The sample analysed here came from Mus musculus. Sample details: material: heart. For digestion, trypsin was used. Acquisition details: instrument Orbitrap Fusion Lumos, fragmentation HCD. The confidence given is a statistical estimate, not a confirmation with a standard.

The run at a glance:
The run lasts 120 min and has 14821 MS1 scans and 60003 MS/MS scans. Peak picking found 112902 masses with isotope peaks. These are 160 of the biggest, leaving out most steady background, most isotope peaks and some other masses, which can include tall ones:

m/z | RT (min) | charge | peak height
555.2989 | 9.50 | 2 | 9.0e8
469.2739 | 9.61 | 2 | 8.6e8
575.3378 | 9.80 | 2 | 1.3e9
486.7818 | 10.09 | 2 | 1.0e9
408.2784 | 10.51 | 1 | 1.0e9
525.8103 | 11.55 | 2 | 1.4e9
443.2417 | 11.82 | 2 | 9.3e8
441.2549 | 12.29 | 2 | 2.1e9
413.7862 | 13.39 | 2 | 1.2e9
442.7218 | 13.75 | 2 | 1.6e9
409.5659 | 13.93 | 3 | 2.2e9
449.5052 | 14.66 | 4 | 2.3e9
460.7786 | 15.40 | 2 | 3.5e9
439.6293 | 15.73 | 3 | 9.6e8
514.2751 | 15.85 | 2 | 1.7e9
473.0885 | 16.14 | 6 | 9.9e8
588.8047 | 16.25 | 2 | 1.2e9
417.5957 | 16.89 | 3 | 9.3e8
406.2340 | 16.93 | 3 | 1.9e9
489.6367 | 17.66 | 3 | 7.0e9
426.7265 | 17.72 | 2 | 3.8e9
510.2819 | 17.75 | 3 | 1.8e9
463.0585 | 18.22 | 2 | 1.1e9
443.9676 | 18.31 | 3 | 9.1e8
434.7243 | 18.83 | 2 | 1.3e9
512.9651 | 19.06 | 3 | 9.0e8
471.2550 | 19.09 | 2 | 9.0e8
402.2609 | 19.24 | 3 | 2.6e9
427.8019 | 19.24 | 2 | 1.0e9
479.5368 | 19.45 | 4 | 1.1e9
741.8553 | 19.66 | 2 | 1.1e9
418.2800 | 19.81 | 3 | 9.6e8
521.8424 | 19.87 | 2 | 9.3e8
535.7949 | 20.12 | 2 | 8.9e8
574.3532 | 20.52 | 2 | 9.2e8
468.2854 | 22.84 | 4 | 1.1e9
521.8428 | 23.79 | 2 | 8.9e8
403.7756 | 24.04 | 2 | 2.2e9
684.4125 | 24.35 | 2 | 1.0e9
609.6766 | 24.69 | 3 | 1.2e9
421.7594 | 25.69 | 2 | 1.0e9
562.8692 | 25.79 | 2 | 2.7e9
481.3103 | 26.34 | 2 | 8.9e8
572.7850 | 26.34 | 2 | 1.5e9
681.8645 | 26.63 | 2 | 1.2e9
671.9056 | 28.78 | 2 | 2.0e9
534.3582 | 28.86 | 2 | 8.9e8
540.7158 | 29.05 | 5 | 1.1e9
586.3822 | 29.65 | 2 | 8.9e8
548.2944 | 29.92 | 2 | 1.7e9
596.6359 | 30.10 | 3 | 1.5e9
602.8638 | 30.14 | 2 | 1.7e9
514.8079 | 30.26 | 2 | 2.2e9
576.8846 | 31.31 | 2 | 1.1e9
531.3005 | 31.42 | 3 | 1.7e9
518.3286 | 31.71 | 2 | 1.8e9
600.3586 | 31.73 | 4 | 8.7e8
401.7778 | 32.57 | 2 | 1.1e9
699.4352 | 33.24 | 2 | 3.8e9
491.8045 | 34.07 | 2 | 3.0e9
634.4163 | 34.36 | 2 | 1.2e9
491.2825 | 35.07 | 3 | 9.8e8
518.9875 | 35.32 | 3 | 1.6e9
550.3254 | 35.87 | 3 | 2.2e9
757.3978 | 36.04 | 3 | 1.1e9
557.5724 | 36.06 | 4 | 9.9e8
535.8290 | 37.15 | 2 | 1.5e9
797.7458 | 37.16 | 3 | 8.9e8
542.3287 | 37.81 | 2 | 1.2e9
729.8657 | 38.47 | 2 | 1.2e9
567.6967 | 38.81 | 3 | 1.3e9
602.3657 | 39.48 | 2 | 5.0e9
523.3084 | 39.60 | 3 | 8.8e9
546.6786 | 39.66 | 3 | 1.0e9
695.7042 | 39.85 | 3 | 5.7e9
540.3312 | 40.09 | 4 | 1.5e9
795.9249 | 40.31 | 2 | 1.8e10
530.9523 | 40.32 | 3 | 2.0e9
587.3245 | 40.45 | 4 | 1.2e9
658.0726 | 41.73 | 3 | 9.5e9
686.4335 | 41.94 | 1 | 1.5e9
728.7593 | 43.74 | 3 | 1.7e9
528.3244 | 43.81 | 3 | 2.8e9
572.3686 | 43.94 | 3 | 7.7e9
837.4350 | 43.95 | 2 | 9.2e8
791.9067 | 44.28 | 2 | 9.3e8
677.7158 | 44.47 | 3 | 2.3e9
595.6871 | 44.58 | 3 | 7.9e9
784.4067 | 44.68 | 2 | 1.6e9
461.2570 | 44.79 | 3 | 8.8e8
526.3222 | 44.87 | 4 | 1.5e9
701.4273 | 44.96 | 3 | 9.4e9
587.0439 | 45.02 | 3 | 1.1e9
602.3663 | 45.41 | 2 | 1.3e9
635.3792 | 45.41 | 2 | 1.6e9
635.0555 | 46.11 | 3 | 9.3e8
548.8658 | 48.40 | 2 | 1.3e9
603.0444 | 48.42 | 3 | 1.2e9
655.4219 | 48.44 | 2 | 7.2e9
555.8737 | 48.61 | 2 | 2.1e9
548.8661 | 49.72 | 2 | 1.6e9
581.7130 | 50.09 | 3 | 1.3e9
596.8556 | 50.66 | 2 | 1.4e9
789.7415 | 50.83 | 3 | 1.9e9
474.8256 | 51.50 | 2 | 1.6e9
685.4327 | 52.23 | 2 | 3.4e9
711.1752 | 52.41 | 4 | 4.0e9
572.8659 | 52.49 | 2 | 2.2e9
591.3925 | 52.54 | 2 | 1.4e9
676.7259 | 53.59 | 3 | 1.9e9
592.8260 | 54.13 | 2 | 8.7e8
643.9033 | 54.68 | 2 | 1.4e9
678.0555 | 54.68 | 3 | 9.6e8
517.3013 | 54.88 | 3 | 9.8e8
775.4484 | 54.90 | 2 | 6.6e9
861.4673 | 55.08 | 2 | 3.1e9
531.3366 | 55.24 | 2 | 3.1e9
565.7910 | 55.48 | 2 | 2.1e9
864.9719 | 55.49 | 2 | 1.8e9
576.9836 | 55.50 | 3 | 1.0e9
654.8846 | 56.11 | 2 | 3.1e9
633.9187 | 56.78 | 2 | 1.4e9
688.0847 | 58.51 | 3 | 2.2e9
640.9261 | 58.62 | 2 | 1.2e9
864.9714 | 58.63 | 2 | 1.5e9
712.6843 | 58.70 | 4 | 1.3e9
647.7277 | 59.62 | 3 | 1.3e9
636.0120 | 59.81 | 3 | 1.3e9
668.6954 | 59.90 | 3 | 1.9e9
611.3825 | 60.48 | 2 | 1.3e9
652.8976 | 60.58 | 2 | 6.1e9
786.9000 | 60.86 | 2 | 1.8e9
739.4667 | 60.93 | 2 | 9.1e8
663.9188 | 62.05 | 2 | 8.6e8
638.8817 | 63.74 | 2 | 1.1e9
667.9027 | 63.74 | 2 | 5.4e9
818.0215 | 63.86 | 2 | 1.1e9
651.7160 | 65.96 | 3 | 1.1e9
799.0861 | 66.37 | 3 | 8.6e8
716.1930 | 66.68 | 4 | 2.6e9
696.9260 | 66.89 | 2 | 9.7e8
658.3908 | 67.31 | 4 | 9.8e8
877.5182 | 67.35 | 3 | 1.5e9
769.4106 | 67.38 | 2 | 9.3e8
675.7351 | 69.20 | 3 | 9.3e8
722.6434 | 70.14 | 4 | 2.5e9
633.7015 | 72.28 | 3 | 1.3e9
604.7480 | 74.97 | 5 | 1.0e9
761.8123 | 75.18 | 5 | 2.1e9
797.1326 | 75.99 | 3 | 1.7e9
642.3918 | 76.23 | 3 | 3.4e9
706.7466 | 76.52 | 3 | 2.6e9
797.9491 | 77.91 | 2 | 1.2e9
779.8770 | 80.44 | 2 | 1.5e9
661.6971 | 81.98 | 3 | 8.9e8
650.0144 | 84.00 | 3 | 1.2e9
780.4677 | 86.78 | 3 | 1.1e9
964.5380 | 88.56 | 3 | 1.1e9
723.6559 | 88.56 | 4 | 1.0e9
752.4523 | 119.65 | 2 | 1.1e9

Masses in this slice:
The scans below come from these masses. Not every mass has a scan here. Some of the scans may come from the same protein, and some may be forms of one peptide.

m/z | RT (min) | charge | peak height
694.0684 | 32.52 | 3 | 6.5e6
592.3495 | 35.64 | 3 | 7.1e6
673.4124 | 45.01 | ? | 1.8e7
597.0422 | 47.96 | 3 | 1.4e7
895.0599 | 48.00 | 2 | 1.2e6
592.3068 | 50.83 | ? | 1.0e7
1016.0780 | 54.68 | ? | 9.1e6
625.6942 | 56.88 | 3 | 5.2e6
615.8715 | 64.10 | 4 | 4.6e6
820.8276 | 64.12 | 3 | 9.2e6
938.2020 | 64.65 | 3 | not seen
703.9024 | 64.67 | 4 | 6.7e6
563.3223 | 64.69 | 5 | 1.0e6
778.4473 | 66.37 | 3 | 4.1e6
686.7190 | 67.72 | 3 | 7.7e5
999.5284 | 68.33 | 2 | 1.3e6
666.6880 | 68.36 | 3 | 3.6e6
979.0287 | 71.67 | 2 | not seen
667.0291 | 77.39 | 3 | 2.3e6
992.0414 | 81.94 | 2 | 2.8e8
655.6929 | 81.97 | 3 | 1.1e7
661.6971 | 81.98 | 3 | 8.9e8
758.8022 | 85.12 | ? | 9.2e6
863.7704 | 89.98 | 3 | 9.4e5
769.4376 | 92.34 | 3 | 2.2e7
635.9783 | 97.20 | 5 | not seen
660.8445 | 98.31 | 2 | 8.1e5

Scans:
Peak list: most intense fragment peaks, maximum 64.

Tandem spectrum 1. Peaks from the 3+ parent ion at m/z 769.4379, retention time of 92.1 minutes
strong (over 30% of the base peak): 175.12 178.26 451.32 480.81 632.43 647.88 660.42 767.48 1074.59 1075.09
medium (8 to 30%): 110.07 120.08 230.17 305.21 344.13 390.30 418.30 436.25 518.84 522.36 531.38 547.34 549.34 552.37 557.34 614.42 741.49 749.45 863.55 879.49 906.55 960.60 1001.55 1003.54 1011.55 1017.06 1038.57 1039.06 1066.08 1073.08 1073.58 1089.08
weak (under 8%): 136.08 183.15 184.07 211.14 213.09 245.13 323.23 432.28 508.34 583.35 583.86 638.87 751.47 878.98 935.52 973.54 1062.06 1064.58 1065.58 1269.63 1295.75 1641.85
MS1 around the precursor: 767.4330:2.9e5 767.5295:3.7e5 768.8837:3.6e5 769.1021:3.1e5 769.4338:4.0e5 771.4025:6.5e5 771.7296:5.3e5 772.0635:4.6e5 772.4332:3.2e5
Fragment annotation: nothing assigned
Peptide: unidentified
Seems to contain ions of: [+304.2071]-MLVTFDEELRPLPVSVR (3+), giving y1 = 175.12, b2 = 549.34, y5 = 557.34, b4 = 749.45, y7 = 767.48, b6 = 1011.55, b8 = 1269.63

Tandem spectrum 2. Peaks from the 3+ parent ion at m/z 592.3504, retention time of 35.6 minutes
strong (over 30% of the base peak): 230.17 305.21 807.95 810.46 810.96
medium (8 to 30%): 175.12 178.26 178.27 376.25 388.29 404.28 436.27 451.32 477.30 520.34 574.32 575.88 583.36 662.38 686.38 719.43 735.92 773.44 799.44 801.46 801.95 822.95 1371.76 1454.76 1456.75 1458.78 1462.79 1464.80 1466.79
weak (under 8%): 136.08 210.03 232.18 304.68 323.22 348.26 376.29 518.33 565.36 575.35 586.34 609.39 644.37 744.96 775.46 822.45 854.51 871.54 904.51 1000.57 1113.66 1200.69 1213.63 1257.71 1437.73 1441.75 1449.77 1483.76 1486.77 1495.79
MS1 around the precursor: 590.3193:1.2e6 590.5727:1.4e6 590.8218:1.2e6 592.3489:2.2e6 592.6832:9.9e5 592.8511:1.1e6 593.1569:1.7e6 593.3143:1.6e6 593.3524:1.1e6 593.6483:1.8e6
Fragment annotation: imm Y = 136.08, y1 = 175.12, whole tag = 305.21, a1 = 376.29, b1 = 404.28, y4^2 = 436.27, b2 = 518.33, b3 = 575.35, precursor-H2O^3 = 586.34, b4-H2O = 644.37, b4 = 662.38, y9^2 = 686.38, b8^2 = 719.43, b5 = 775.46, y4-NH3 = 854.51, y4 = 871.54, b6 = 904.51, y5 = 1000.57, y6 = 1113.66, y7 = 1200.69, y8 = 1257.71, y9 = 1371.76
Peptide: [+304.2071]-VNGSLETK[+304.2071]YR
Probability: 99%
Runners-up: -
From: Non-selective voltage-gated ion channel VDAC1 (Vdac1, Q60932)

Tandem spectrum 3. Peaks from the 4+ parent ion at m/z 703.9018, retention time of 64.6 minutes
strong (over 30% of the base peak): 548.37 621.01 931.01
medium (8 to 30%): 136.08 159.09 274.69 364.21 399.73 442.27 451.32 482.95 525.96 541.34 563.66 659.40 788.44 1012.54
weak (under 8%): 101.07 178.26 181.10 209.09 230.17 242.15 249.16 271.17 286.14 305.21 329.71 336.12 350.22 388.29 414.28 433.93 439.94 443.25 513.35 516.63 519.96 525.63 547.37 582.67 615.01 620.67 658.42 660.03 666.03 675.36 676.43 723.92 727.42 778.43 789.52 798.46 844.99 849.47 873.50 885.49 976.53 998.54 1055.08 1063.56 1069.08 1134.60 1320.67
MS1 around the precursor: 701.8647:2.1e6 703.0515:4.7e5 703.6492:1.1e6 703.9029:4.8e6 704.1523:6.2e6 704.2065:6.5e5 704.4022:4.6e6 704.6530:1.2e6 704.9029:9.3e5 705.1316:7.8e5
Fragment annotation: imm Q = 101.07, imm Y = 136.08, imm W = 159.09, int(LQ) = 242.15, b2^2 = 271.17, y2^2 = 274.69, int(LGD) = 286.14, whole tag = 305.21, int(GDY) = 336.12, b3^2 = 364.21, b4^2 = 399.73, a1 = 414.28, b6^3 = 439.94, b1 = 442.27, b5^2 = 443.25, y1 = 451.32, b7^3 = 482.95, a2 = 513.35, b8^3 = 525.96, b2 = 541.34, y2 = 548.37, b9^3 = 563.66, b10^3 = 582.67, b11^3 = 621.01, y3-H2O = 658.42, b6^2 = 659.40, b12^3 = 675.36, y3 = 676.43, b7^2 = 723.92, b3 = 727.42, int(SK[+304.2071]EE) = 778.43, b8^2 = 788.44, y4 = 789.52, b4 = 798.46, b9^2 = 844.99, b10^2 = 873.50, b5 = 885.49, b11^2 = 931.01, b12^2 = 1012.54, b13^2 = 1069.08
Peptide: [+304.2071]-HVWASK[+304.2071]EELGDYLQPK[+304.2071]
Probability: 99%
Runners-up: -
From: Large ribosomal subunit protein mL46 (Mrpl46, Q9EQI8)

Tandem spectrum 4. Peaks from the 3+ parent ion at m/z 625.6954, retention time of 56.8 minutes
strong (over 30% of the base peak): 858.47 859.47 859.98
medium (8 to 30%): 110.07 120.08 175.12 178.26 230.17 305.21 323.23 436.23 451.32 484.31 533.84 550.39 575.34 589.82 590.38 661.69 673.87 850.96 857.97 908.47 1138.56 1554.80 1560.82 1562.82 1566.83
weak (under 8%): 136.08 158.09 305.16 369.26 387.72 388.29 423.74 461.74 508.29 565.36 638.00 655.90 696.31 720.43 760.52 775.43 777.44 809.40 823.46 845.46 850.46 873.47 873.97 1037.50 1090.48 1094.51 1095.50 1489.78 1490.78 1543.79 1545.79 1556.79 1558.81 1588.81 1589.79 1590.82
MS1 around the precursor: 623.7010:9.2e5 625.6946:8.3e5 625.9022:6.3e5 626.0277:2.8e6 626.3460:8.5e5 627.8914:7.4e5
Fragment annotation: imm F = 120.08, y1-NH3 = 158.09, y1 = 175.12, y2-NH3 = 305.16, whole tag = 305.21, b1^2 = 369.26, y3 = 436.23, b3^2 = 484.31, b4^2 = 533.84, b5^2 = 590.38, b6^2 = 655.90, y5 = 696.31, b7^2 = 720.43, b8^2 = 777.44, y6 = 809.40, y7 = 908.47, y8 = 1037.50, y9 = 1138.56
Peptide: [+304.2071]-K[+304.2071]TEVLMENFR
Probability: 99%
Runners-up: -
From: RuvB-like 1 (Ruvbl1, P60122)

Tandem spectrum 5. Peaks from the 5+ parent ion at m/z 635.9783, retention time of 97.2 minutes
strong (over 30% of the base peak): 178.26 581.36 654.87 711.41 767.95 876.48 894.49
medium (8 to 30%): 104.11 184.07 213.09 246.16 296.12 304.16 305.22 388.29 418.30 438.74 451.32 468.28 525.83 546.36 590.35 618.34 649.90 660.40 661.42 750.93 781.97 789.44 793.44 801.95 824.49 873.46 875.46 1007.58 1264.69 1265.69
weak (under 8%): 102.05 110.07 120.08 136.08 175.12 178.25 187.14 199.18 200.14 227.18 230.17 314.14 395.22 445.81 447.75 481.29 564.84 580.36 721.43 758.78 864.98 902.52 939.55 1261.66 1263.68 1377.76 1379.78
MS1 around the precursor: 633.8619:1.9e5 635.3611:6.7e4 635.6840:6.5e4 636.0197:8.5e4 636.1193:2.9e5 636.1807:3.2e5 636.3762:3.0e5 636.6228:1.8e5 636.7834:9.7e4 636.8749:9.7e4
Fragment annotation: imm E = 102.05, imm H = 110.07, y1 = 175.12, y2 = 246.16, whole tag = 305.22, b1 = 418.30, b2 = 546.36, y7^2 = 564.84, y9^2 = 649.90, b3 = 660.40, y11^2 = 750.93, y15^3 = 758.78, b8^2 = 781.97, b4 = 789.44, y13^2 = 864.98, b5 = 902.52, b11^2 = 939.55, y19^2 = 1379.78
Peptide: [+304.2071]-LQNEILK[+304.2071]DLSDGIHVVK[+304.2071]DAR
Probability: 99%
Runners-up: -
From: Cytoskeleton-associated protein 4 (Ckap4, Q8BMK4)

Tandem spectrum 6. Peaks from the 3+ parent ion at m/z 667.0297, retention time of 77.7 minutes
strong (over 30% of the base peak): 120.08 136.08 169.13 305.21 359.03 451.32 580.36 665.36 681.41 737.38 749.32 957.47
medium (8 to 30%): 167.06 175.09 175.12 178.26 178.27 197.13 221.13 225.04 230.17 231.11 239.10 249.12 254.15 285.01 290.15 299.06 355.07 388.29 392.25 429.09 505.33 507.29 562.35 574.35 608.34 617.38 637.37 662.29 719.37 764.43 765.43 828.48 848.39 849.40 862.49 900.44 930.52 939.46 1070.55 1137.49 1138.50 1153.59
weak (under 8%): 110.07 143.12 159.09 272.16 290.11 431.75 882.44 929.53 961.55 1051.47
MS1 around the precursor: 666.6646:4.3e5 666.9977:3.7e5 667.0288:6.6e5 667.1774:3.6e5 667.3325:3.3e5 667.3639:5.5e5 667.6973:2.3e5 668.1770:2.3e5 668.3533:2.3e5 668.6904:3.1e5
Fragment annotation: imm F = 120.08, imm Y = 136.08, imm W = 159.09, int(GLT-H2O) = 254.15, int(GLT) = 272.16, whole tag = 305.21, y1 = 451.32, b1 = 507.29, y2-H2O = 562.35, y2 = 580.36, b2 = 608.34, y3 = 681.41, b3-H2O = 719.37, b3 = 737.38, y4 = 828.48, b4-H2O = 882.44, b4 = 900.44, y5 = 929.53, b5-H2O = 939.46, b5 = 957.47, b6 = 1070.55, b7-H2O = 1153.59
Peptide: [+304.2071]-W[+15.9949]TEYGLTFTEK[+304.2071]
Probability: 90%
Runners-up: -
From: Non-selective voltage-gated ion channel VDAC1 (Vdac1, Q60932)

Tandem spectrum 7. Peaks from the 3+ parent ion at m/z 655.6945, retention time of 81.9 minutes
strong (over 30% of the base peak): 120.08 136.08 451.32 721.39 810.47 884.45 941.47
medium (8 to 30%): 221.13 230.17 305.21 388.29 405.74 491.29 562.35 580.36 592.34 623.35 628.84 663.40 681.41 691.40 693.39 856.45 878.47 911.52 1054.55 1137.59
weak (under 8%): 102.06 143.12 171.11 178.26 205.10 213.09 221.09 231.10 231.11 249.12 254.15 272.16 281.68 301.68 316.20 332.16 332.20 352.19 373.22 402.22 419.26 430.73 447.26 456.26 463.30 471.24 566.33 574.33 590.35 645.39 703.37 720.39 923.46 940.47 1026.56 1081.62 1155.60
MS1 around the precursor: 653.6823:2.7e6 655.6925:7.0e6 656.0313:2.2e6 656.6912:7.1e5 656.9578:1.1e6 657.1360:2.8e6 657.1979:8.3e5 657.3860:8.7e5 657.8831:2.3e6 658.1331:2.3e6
Fragment annotation: nothing assigned
Peptide: unassigned

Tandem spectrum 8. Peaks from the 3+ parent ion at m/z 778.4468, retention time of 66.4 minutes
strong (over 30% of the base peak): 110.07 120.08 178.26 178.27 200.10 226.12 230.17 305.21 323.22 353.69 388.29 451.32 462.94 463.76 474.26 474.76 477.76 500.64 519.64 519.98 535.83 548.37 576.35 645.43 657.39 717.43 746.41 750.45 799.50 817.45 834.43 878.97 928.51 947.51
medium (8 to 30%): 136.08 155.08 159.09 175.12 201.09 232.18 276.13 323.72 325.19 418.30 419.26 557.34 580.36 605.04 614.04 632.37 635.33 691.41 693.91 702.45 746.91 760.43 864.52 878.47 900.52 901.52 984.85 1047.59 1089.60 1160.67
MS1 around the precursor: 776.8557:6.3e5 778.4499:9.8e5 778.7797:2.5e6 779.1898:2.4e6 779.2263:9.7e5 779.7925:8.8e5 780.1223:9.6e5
Fragment annotation: imm H = 110.07, imm F = 120.08, y2-H2O = 200.10, y2-NH3 = 201.09, whole tag = 305.21, b1 = 419.26, b7^2 = 477.76, b3 = 632.37, b8^2 = 693.91, b9^2 = 750.45, b5 = 760.43, b6 = 817.45, y8 = 834.43, y9 = 947.51
Peptide: [+304.2071]-NVNAGGHK[+304.2071]LGLGLEFQA
Probability: 90%
Runners-up: -
From: Non-selective voltage-gated ion channel VDAC1 (Vdac1, Q60932)
Further peaks fit a co-eluting peptide: [+304.2071]-SQDAQLVLLNM[+15.9949]PGPPK[+304.2071] (3+), giving y1 = 451.32, y2 = 548.37, b3 = 635.33, y3 = 645.43, y4 = 702.45, y5 = 799.50

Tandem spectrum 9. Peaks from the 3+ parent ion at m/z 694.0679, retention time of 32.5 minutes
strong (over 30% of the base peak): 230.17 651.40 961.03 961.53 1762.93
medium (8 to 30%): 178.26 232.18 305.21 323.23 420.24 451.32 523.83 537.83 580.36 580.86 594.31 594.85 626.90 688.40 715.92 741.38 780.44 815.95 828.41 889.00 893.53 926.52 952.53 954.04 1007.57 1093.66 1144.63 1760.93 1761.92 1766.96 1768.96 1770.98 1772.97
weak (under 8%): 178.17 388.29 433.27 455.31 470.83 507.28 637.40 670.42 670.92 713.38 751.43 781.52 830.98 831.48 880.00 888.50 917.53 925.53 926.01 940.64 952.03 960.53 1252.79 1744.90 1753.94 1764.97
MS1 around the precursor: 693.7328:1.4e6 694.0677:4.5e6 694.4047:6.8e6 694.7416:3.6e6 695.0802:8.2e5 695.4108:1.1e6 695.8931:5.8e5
Fragment annotation: whole tag = 305.21, b1 = 420.24, y1 = 451.32, y3^2 = 470.83, b2 = 507.28, b3 = 594.31, y6^2 = 626.90, y7^2 = 670.42, y7^2 13C = 670.92, precursor-NH3^3 = 688.40, a4 = 713.38, b4 = 741.38, b5 = 828.41, y10^2 = 830.98, y10^2 13C = 831.48, y3 = 940.64, y6 = 1252.79
Peptide: [+304.2071]-DSSFSPNTGK[+304.2071]K[+304.2071]
Probability: 99%
Runners-up: -
From: Non-selective voltage-gated ion channel VDAC1 (Vdac1, Q60932)

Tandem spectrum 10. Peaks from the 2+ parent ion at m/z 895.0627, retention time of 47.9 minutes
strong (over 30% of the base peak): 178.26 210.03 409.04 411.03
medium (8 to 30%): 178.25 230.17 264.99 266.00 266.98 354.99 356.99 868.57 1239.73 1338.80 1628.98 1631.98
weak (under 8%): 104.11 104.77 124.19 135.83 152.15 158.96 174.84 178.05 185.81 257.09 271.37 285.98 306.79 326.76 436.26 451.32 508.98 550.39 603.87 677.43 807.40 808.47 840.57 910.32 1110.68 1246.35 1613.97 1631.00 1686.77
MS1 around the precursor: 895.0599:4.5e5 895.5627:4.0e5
Fragment annotation: b1 = 436.26, y1 = 451.32, y2 = 550.39, y6^2 = 677.43, y4 = 808.47, b2 = 868.57, b4 = 1110.68, b5 = 1239.73, b6 = 1338.80
Peptide: [+304.2071]-MK[+304.2071]IEEVK[+304.2071]
Probability: 90%
Runners-up: -
From: RuvB-like 1 (Ruvbl1, P60122)

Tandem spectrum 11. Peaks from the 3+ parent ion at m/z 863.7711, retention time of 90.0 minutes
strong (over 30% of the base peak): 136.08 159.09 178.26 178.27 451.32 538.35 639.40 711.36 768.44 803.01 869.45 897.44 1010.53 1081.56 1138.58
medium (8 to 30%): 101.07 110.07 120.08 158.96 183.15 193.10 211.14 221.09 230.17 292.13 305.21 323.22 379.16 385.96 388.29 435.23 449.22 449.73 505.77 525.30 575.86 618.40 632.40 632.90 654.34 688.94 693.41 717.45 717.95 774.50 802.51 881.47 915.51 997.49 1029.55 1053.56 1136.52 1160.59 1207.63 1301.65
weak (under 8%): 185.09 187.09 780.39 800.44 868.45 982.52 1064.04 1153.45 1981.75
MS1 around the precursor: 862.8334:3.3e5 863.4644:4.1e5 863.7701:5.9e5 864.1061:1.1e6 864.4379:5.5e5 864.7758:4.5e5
Fragment annotation: imm Q = 101.07, imm F = 120.08, imm Y = 136.08, imm W = 159.09, int(GY-CO) = 193.10, int(GY) = 221.09, int(YQ) = 292.13, whole tag = 305.21, y1 = 451.32, b2 = 525.30, y2 = 538.35, y3 = 639.40, b3 = 654.34, b4 = 711.36, y4 = 768.44, a5 = 869.45, b5 = 897.44, y5 = 915.51, b6 = 1010.53, y6 = 1029.55, b7 = 1081.56, b8 = 1138.58, y7 = 1160.59, b9 = 1301.65
Peptide: [+304.2071]-GYEGWLAGYQMNFETSK[+304.2071]
Probability: 99%
Runners-up: -
From: Non-selective voltage-gated ion channel VDAC1 (Vdac1, Q60932)

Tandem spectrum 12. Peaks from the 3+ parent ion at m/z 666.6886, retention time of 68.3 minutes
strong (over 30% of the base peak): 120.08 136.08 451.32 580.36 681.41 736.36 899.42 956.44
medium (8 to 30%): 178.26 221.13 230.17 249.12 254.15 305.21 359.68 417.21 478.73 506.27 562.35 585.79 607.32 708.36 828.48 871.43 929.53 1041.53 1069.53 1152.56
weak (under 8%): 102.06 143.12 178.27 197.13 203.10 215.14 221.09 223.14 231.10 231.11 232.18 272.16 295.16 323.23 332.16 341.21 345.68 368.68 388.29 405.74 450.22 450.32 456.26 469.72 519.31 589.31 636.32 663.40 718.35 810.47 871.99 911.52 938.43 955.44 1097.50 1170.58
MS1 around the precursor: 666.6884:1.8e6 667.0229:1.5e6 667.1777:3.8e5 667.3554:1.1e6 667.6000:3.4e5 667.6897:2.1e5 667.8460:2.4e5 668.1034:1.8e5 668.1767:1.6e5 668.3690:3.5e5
Relative to scan 6, the neutral mass is about 1.02 Da lighter. Recurring here: that scan's y1, y2, y3, y4 and y5. Moved by the same mass: scan 6's b6 to 1069.53 (b8 here).
Fragment annotation: imm E = 102.06, imm F = 120.08, imm Y = 136.08, int(LT-H2O) = 197.13, int(TE-CO) = 203.10, int(LT) = 215.14, int(YG) = 221.09, int(TF-CO) = 221.13, int(TE) = 231.10, int(TF-H2O) = 231.11, int(TF) = 249.12, int(GLT-H2O) = 254.15, int(GLT) = 272.16, whole tag = 305.21, y3^2 = 341.21, y4-H2O^2 = 405.74, y1 = 451.32, y5-H2O^2 = 456.26, b7-H2O^2 = 469.72, b7^2 = 478.73, y2-H2O = 562.35, y2 = 580.36, b9^2 = 585.79, y3-H2O = 663.40, y3 = 681.41, y4-H2O = 810.47, y4 = 828.48, y5-H2O = 911.52, y5 = 929.53, b7-H2O = 938.43, b8 = 1069.53, b9-H2O = 1152.56, b9 = 1170.58
Peptide: YRWTEYGLTFTEK[+304.2071]
Probability: 90%
Runners-up: -
From: Non-selective voltage-gated ion channel VDAC1 (Vdac1, Q60932)

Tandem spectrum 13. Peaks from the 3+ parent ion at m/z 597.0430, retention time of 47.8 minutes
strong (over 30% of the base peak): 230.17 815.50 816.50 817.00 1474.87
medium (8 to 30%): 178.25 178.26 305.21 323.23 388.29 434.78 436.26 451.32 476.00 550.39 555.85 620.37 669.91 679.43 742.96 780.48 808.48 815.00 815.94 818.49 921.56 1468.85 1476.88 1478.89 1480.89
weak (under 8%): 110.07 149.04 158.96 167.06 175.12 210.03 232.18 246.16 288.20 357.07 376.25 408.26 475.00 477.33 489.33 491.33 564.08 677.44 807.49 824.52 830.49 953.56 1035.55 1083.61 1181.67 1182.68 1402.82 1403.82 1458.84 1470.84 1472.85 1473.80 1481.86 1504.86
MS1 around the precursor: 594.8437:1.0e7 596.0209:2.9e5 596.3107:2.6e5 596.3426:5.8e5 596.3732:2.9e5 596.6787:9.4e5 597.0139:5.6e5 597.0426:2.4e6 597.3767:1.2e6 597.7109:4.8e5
Same neutral mass as scan 10, in a different charge state and at about the same time. Shared peaks include that scan's b1, y1, y2, y4 and y6^2.
Fragment annotation: whole tag = 305.21, a1 = 408.26, b2^2 = 434.78, b1 = 436.26, y1 = 451.32, b3^2 = 491.33, y2 = 550.39, b4^2 = 555.85, b5^2 = 620.37, b6^2 = 669.91, y6^2 = 677.44, y3 = 679.43, y4 = 808.48, y5 = 921.56
Peptide: [+304.2071]-MK[+304.2071]IEEVK[+304.2071]
Probability: 99%
Runners-up: -
From: RuvB-like 1 (Ruvbl1, P60122)

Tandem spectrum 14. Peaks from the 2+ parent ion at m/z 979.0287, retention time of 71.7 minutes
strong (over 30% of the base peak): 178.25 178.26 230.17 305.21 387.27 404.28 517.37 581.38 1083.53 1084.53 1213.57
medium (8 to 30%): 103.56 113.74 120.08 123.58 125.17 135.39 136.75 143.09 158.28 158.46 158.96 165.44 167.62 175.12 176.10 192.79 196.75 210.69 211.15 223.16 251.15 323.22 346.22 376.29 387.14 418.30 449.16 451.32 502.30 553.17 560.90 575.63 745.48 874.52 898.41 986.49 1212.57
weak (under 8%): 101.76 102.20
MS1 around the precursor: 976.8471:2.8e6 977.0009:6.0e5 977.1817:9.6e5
Fragment annotation: y1 = 175.12, whole tag = 305.21, a1 = 376.29, y3 = 387.27, b1 = 404.28, y4 = 502.30, b2 = 517.37, b4 = 745.48, b5 = 874.52, y9 = 1083.53, y9 13C = 1084.53, y10 = 1212.57
Peptide: [+304.2071]-VLLDEPPEEEDVLR
Probability: 99%
Runners-up: -
From: Testis development-related protein (Tdrp, Q8C5P7)

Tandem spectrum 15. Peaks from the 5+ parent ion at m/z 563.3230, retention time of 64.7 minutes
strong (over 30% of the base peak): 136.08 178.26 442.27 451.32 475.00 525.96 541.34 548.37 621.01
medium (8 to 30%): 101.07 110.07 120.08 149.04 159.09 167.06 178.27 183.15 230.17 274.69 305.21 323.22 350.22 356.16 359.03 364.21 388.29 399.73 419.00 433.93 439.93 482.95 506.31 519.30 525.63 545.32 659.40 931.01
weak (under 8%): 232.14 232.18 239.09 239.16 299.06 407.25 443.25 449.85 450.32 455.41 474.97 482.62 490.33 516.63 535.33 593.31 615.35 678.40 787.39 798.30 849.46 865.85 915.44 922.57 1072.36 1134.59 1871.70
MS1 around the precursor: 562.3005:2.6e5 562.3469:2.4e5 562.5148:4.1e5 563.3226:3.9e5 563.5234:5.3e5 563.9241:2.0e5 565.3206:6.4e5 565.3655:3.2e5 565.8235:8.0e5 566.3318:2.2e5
The same neutral mass as scan 3, at another charge and at about the same time. The peaks in common include that scan's b6^3, b7^3, b8^3, b11^2, b11^3, y1, y2 and y2^2.
Fragment annotation: imm Q = 101.07, imm H = 110.07, imm Y = 136.08, imm W = 159.09, y2^2 = 274.69, whole tag = 305.21, b3^2 = 364.21, b4^2 = 399.73, b6^3 = 439.93, b1 = 442.27, b5^2 = 443.25, y1 = 451.32, b7^3 = 482.95, b8^3 = 525.96, b2 = 541.34, y2 = 548.37, b11^3 = 621.01, b6^2 = 659.40, b11^2 = 931.01
Peptide: [+304.2071]-HVWASK[+304.2071]EELGDYLQPK[+304.2071]
Probability: 99%
Runners-up: -
From: Large ribosomal subunit protein mL46 (Mrpl46, Q9EQI8)

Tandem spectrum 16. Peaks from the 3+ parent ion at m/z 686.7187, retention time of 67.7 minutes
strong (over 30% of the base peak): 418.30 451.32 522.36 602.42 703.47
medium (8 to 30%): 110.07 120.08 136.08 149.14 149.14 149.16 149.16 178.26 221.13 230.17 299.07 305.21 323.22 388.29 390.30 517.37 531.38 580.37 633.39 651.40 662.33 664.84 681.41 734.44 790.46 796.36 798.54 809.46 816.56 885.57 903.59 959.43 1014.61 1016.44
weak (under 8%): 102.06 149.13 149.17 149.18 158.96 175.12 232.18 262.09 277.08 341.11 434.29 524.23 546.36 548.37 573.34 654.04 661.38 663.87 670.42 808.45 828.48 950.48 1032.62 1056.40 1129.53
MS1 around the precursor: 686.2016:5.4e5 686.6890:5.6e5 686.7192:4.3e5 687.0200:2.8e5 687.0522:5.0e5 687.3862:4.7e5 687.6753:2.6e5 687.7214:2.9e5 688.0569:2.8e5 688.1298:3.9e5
Fragment annotation: imm E = 102.06, int(NM[+15.9949]) = 262.09, int(M[+15.9949]E) = 277.08, whole tag = 305.21, a1 = 390.30, b1 = 418.30, y1 = 451.32, y2 = 522.36, b2 = 531.38, b3 = 602.42, y3-H2O = 633.39, y3 = 651.40, b4 = 703.47, y4-CH4SO = 734.44, b5-H2O = 798.54, b5 = 816.56, b6-H2O = 885.57, b6 = 903.59, b7-H2O = 1014.61, b7 = 1032.62
Peptide: [+304.2071]-ILATLSENNM[+15.9949]EAK[+304.2071]
Probability: 99%
Runners-up: -
From: Large ribosomal subunit protein mL46 (Mrpl46, Q9EQI8)

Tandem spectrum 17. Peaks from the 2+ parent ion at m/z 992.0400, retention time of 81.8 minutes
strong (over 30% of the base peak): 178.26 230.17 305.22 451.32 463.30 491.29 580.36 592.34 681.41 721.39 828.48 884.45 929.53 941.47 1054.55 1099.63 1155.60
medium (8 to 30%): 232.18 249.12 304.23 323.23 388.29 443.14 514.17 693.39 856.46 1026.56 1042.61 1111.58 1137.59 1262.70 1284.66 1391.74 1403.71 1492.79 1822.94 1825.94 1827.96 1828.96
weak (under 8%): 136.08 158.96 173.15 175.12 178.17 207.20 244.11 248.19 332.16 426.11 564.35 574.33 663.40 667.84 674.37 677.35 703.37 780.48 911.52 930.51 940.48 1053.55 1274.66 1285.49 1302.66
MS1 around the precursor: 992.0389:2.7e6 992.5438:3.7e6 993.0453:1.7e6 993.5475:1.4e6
Against scan 12, this peptide measures about 14.98 Da lighter. Shared peaks include scan 12's y1, y2, y3, y4 and y5. Moved by the same mass: scan 12's b8 to 1054.55 (b6 here), b9 to 1155.60 (b7 here).
Fragment annotation: imm Y = 136.08, int(TF) = 249.12, whole tag = 305.22, y1 = 451.32, a1 = 463.30, b1 = 491.29, a2 = 564.35, b2-H2O = 574.33, y2 = 580.36, b2 = 592.34, y3-H2O = 663.40, y3 = 681.41, a3 = 693.39, b3-H2O = 703.37, b3 = 721.39, y4 = 828.48, a4 = 856.46, b4 = 884.45, y5-H2O = 911.52, y5 = 929.53, b5 = 941.47, a6 = 1026.56, y6 = 1042.61, b6 = 1054.55, y7 = 1099.63, b7-H2O = 1137.59, b7 = 1155.60, y8 = 1262.70, b8-H2O = 1284.66, b8 = 1302.66, y9 = 1391.74, b9 = 1403.71, y10 = 1492.79
Peptide: [+304.2071]-WTEYGLTFTEK[+304.2071]
Probability: 99%
Runners-up: -
From: Non-selective voltage-gated ion channel VDAC1 (Vdac1, Q60932)

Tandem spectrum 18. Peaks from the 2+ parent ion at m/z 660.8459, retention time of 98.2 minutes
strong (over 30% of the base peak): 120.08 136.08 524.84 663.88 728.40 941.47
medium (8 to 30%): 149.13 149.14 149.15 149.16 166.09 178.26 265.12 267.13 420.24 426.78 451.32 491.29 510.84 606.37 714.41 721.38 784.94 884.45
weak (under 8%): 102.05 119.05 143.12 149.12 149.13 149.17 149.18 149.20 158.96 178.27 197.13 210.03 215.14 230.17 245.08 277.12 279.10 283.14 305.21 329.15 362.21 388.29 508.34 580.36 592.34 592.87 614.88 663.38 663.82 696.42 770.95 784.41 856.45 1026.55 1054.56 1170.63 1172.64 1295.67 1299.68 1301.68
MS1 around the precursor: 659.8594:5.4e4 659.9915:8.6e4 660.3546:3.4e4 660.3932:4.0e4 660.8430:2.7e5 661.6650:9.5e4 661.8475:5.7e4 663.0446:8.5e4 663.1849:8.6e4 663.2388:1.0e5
Against scan 17, this peptide measures about 662.39 Da lighter. Recurring here: scan 17's b1, b2, b3, b4, b5 and b6. Shifted by that mass: scan 17's y4 to 166.09 (y1 here), y5 to 267.13 (y2 here).
Fragment annotation: imm E = 102.05, imm F = 120.08, imm Y = 136.08, y1 = 166.09, y2 = 267.13, whole tag = 305.21, y3-H2O = 362.21, b1 = 491.29, b2 = 592.34, b3 = 721.38, a4 = 856.45, b4 = 884.45, b5 = 941.47, b6 = 1054.56
Peptide: [+304.2071]-WTEYGLTF
Probability: 99%
Runners-up: -
From: Non-selective voltage-gated ion channel VDAC1 (Vdac1, Q60932)

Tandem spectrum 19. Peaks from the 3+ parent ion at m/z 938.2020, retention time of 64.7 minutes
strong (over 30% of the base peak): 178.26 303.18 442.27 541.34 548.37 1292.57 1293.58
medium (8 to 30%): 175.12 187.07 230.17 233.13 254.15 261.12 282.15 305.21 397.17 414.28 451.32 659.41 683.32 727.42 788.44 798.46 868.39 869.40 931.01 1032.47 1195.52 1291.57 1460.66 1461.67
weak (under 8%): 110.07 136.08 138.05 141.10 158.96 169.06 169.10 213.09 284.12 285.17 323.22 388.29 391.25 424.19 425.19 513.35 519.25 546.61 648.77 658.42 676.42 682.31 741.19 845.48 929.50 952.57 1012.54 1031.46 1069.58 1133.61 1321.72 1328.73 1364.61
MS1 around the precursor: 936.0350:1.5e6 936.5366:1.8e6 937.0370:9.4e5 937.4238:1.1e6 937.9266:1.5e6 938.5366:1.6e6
The same neutral mass as scan 15, at another charge and at about the same time. Shared peaks include that scan's b1, b2, b11^2, y1 and y2.
Fragment annotation: imm H = 110.07, imm Y = 136.08, whole tag = 305.21, a1 = 414.28, b1 = 442.27, y1 = 451.32, a2 = 513.35, b2 = 541.34, y2 = 548.37, b3 = 727.42, b8^2 = 788.44, b4 = 798.46, b11^2 = 931.01, y5 = 952.57, b12^2 = 1012.54
Peptide: [+304.2071]-HVWASK[+304.2071]EELGDYLQPK[+304.2071]
Probability: 99%
Runners-up: -
From: Large ribosomal subunit protein mL46 (Mrpl46, Q9EQI8)

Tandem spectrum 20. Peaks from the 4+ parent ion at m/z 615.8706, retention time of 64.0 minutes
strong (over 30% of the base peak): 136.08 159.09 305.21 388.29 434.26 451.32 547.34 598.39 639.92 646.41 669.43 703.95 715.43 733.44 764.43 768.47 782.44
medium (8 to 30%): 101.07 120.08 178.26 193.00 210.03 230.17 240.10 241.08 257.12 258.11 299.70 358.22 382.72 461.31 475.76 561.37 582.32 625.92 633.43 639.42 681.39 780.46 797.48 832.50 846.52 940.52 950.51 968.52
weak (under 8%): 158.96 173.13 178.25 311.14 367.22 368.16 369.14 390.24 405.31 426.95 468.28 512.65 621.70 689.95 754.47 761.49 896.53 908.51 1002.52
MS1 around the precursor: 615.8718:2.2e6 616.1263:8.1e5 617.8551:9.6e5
Fragment annotation: imm Q = 101.07, imm F = 120.08, int(QE-H2O) = 240.10, int(QQ) = 257.12, int(QE) = 258.11, y2^2 = 299.70, whole tag = 305.21, b1 = 434.26, y1 = 451.32, b2 = 547.34, int(K[+304.2071]Q) = 561.37, y2 = 598.39, int(SLK[+304.2071]) = 633.43, b6^2 = 639.92, b3 = 646.41, y3 = 669.43, b7^2 = 703.95, b4-H2O = 715.43, b4 = 733.44, int(SLK[+304.2071]Q) = 761.49, b8^2 = 768.47, y4-NH3 = 780.46, y4 = 797.48, b9^2 = 832.50, b5 = 846.52, b10^2 = 896.53, y5-NH3 = 908.51
Peptide: [+304.2071]-ELVSLK[+304.2071]QEQQAFK[+304.2071]
Probability: 99%
Runners-up: -
From: Cytoskeleton-associated protein 4 (Ckap4, Q8BMK4)

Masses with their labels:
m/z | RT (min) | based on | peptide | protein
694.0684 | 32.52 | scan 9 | [+304.2071]-DSSFSPNTGK[+304.2071]K[+304.2071] | Vdac1
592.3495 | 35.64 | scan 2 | [+304.2071]-VNGSLETK[+304.2071]YR | Vdac1
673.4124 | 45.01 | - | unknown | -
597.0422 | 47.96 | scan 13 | [+304.2071]-MK[+304.2071]IEEVK[+304.2071] | Ruvbl1
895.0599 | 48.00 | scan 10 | [+304.2071]-MK[+304.2071]IEEVK[+304.2071] | Ruvbl1
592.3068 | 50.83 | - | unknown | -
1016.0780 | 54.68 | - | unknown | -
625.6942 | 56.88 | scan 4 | [+304.2071]-K[+304.2071]TEVLMENFR | Ruvbl1
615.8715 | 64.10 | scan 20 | [+304.2071]-ELVSLK[+304.2071]QEQQAFK[+304.2071] | Ckap4
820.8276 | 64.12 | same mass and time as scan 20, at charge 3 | [+304.2071]-ELVSLK[+304.2071]QEQQAFK[+304.2071] | Ckap4
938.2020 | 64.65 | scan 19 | [+304.2071]-HVWASK[+304.2071]EELGDYLQPK[+304.2071] | Mrpl46
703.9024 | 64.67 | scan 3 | [+304.2071]-HVWASK[+304.2071]EELGDYLQPK[+304.2071] | Mrpl46
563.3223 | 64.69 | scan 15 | [+304.2071]-HVWASK[+304.2071]EELGDYLQPK[+304.2071] | Mrpl46
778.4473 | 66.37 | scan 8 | [+304.2071]-NVNAGGHK[+304.2071]LGLGLEFQA | Vdac1
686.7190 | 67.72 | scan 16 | [+304.2071]-ILATLSENNM[+15.9949]EAK[+304.2071] | Mrpl46
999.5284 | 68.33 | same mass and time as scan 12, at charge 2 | YRWTEYGLTFTEK[+304.2071] | Vdac1
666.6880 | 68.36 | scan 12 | YRWTEYGLTFTEK[+304.2071] | Vdac1
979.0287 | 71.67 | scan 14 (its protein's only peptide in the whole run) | [+304.2071]-VLLDEPPEEEDVLR | Tdrp (rests on one peptide)
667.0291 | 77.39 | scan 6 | [+304.2071]-W[+15.9949]TEYGLTFTEK[+304.2071] | Vdac1
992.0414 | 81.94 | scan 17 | [+304.2071]-WTEYGLTFTEK[+304.2071] | Vdac1
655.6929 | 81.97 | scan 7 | unknown | -
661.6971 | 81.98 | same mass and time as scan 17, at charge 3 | [+304.2071]-WTEYGLTFTEK[+304.2071] | Vdac1
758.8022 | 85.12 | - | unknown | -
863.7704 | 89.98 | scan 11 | [+304.2071]-GYEGWLAGYQMNFETSK[+304.2071] | Vdac1
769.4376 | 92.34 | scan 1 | unknown | -
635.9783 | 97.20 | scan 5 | [+304.2071]-LQNEILK[+304.2071]DLSDGIHVVK[+304.2071]DAR | Ckap4
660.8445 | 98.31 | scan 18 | [+304.2071]-WTEYGLTF | Vdac1

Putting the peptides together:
- Scans 2, 6, 8, 9, 11, 12, 17 and 18: 7 peptides of Non-selective voltage-gated ion channel VDAC1 (Vdac1, Q60932). These scans cover residues 67-87, 113-123, 158-174 and 280-296 of its 296 residues.
- Scans 3, 15, 16 and 19: 2 peptides of Large ribosomal subunit protein mL46 (Mrpl46, Q9EQI8). These scans cover residues 189-201 and 250-265 of its 283 residues.
- Scans 4, 10 and 13: 2 peptides of RuvB-like 1 (Ruvbl1, P60122). These scans cover residues 1-7 and 108-117 of its 456 residues.
- Scans 5 and 20: 2 peptides of Cytoskeleton-associated protein 4 (Ckap4, Q8BMK4). These scans cover residues 186-205 and 307-319 of its 575 residues.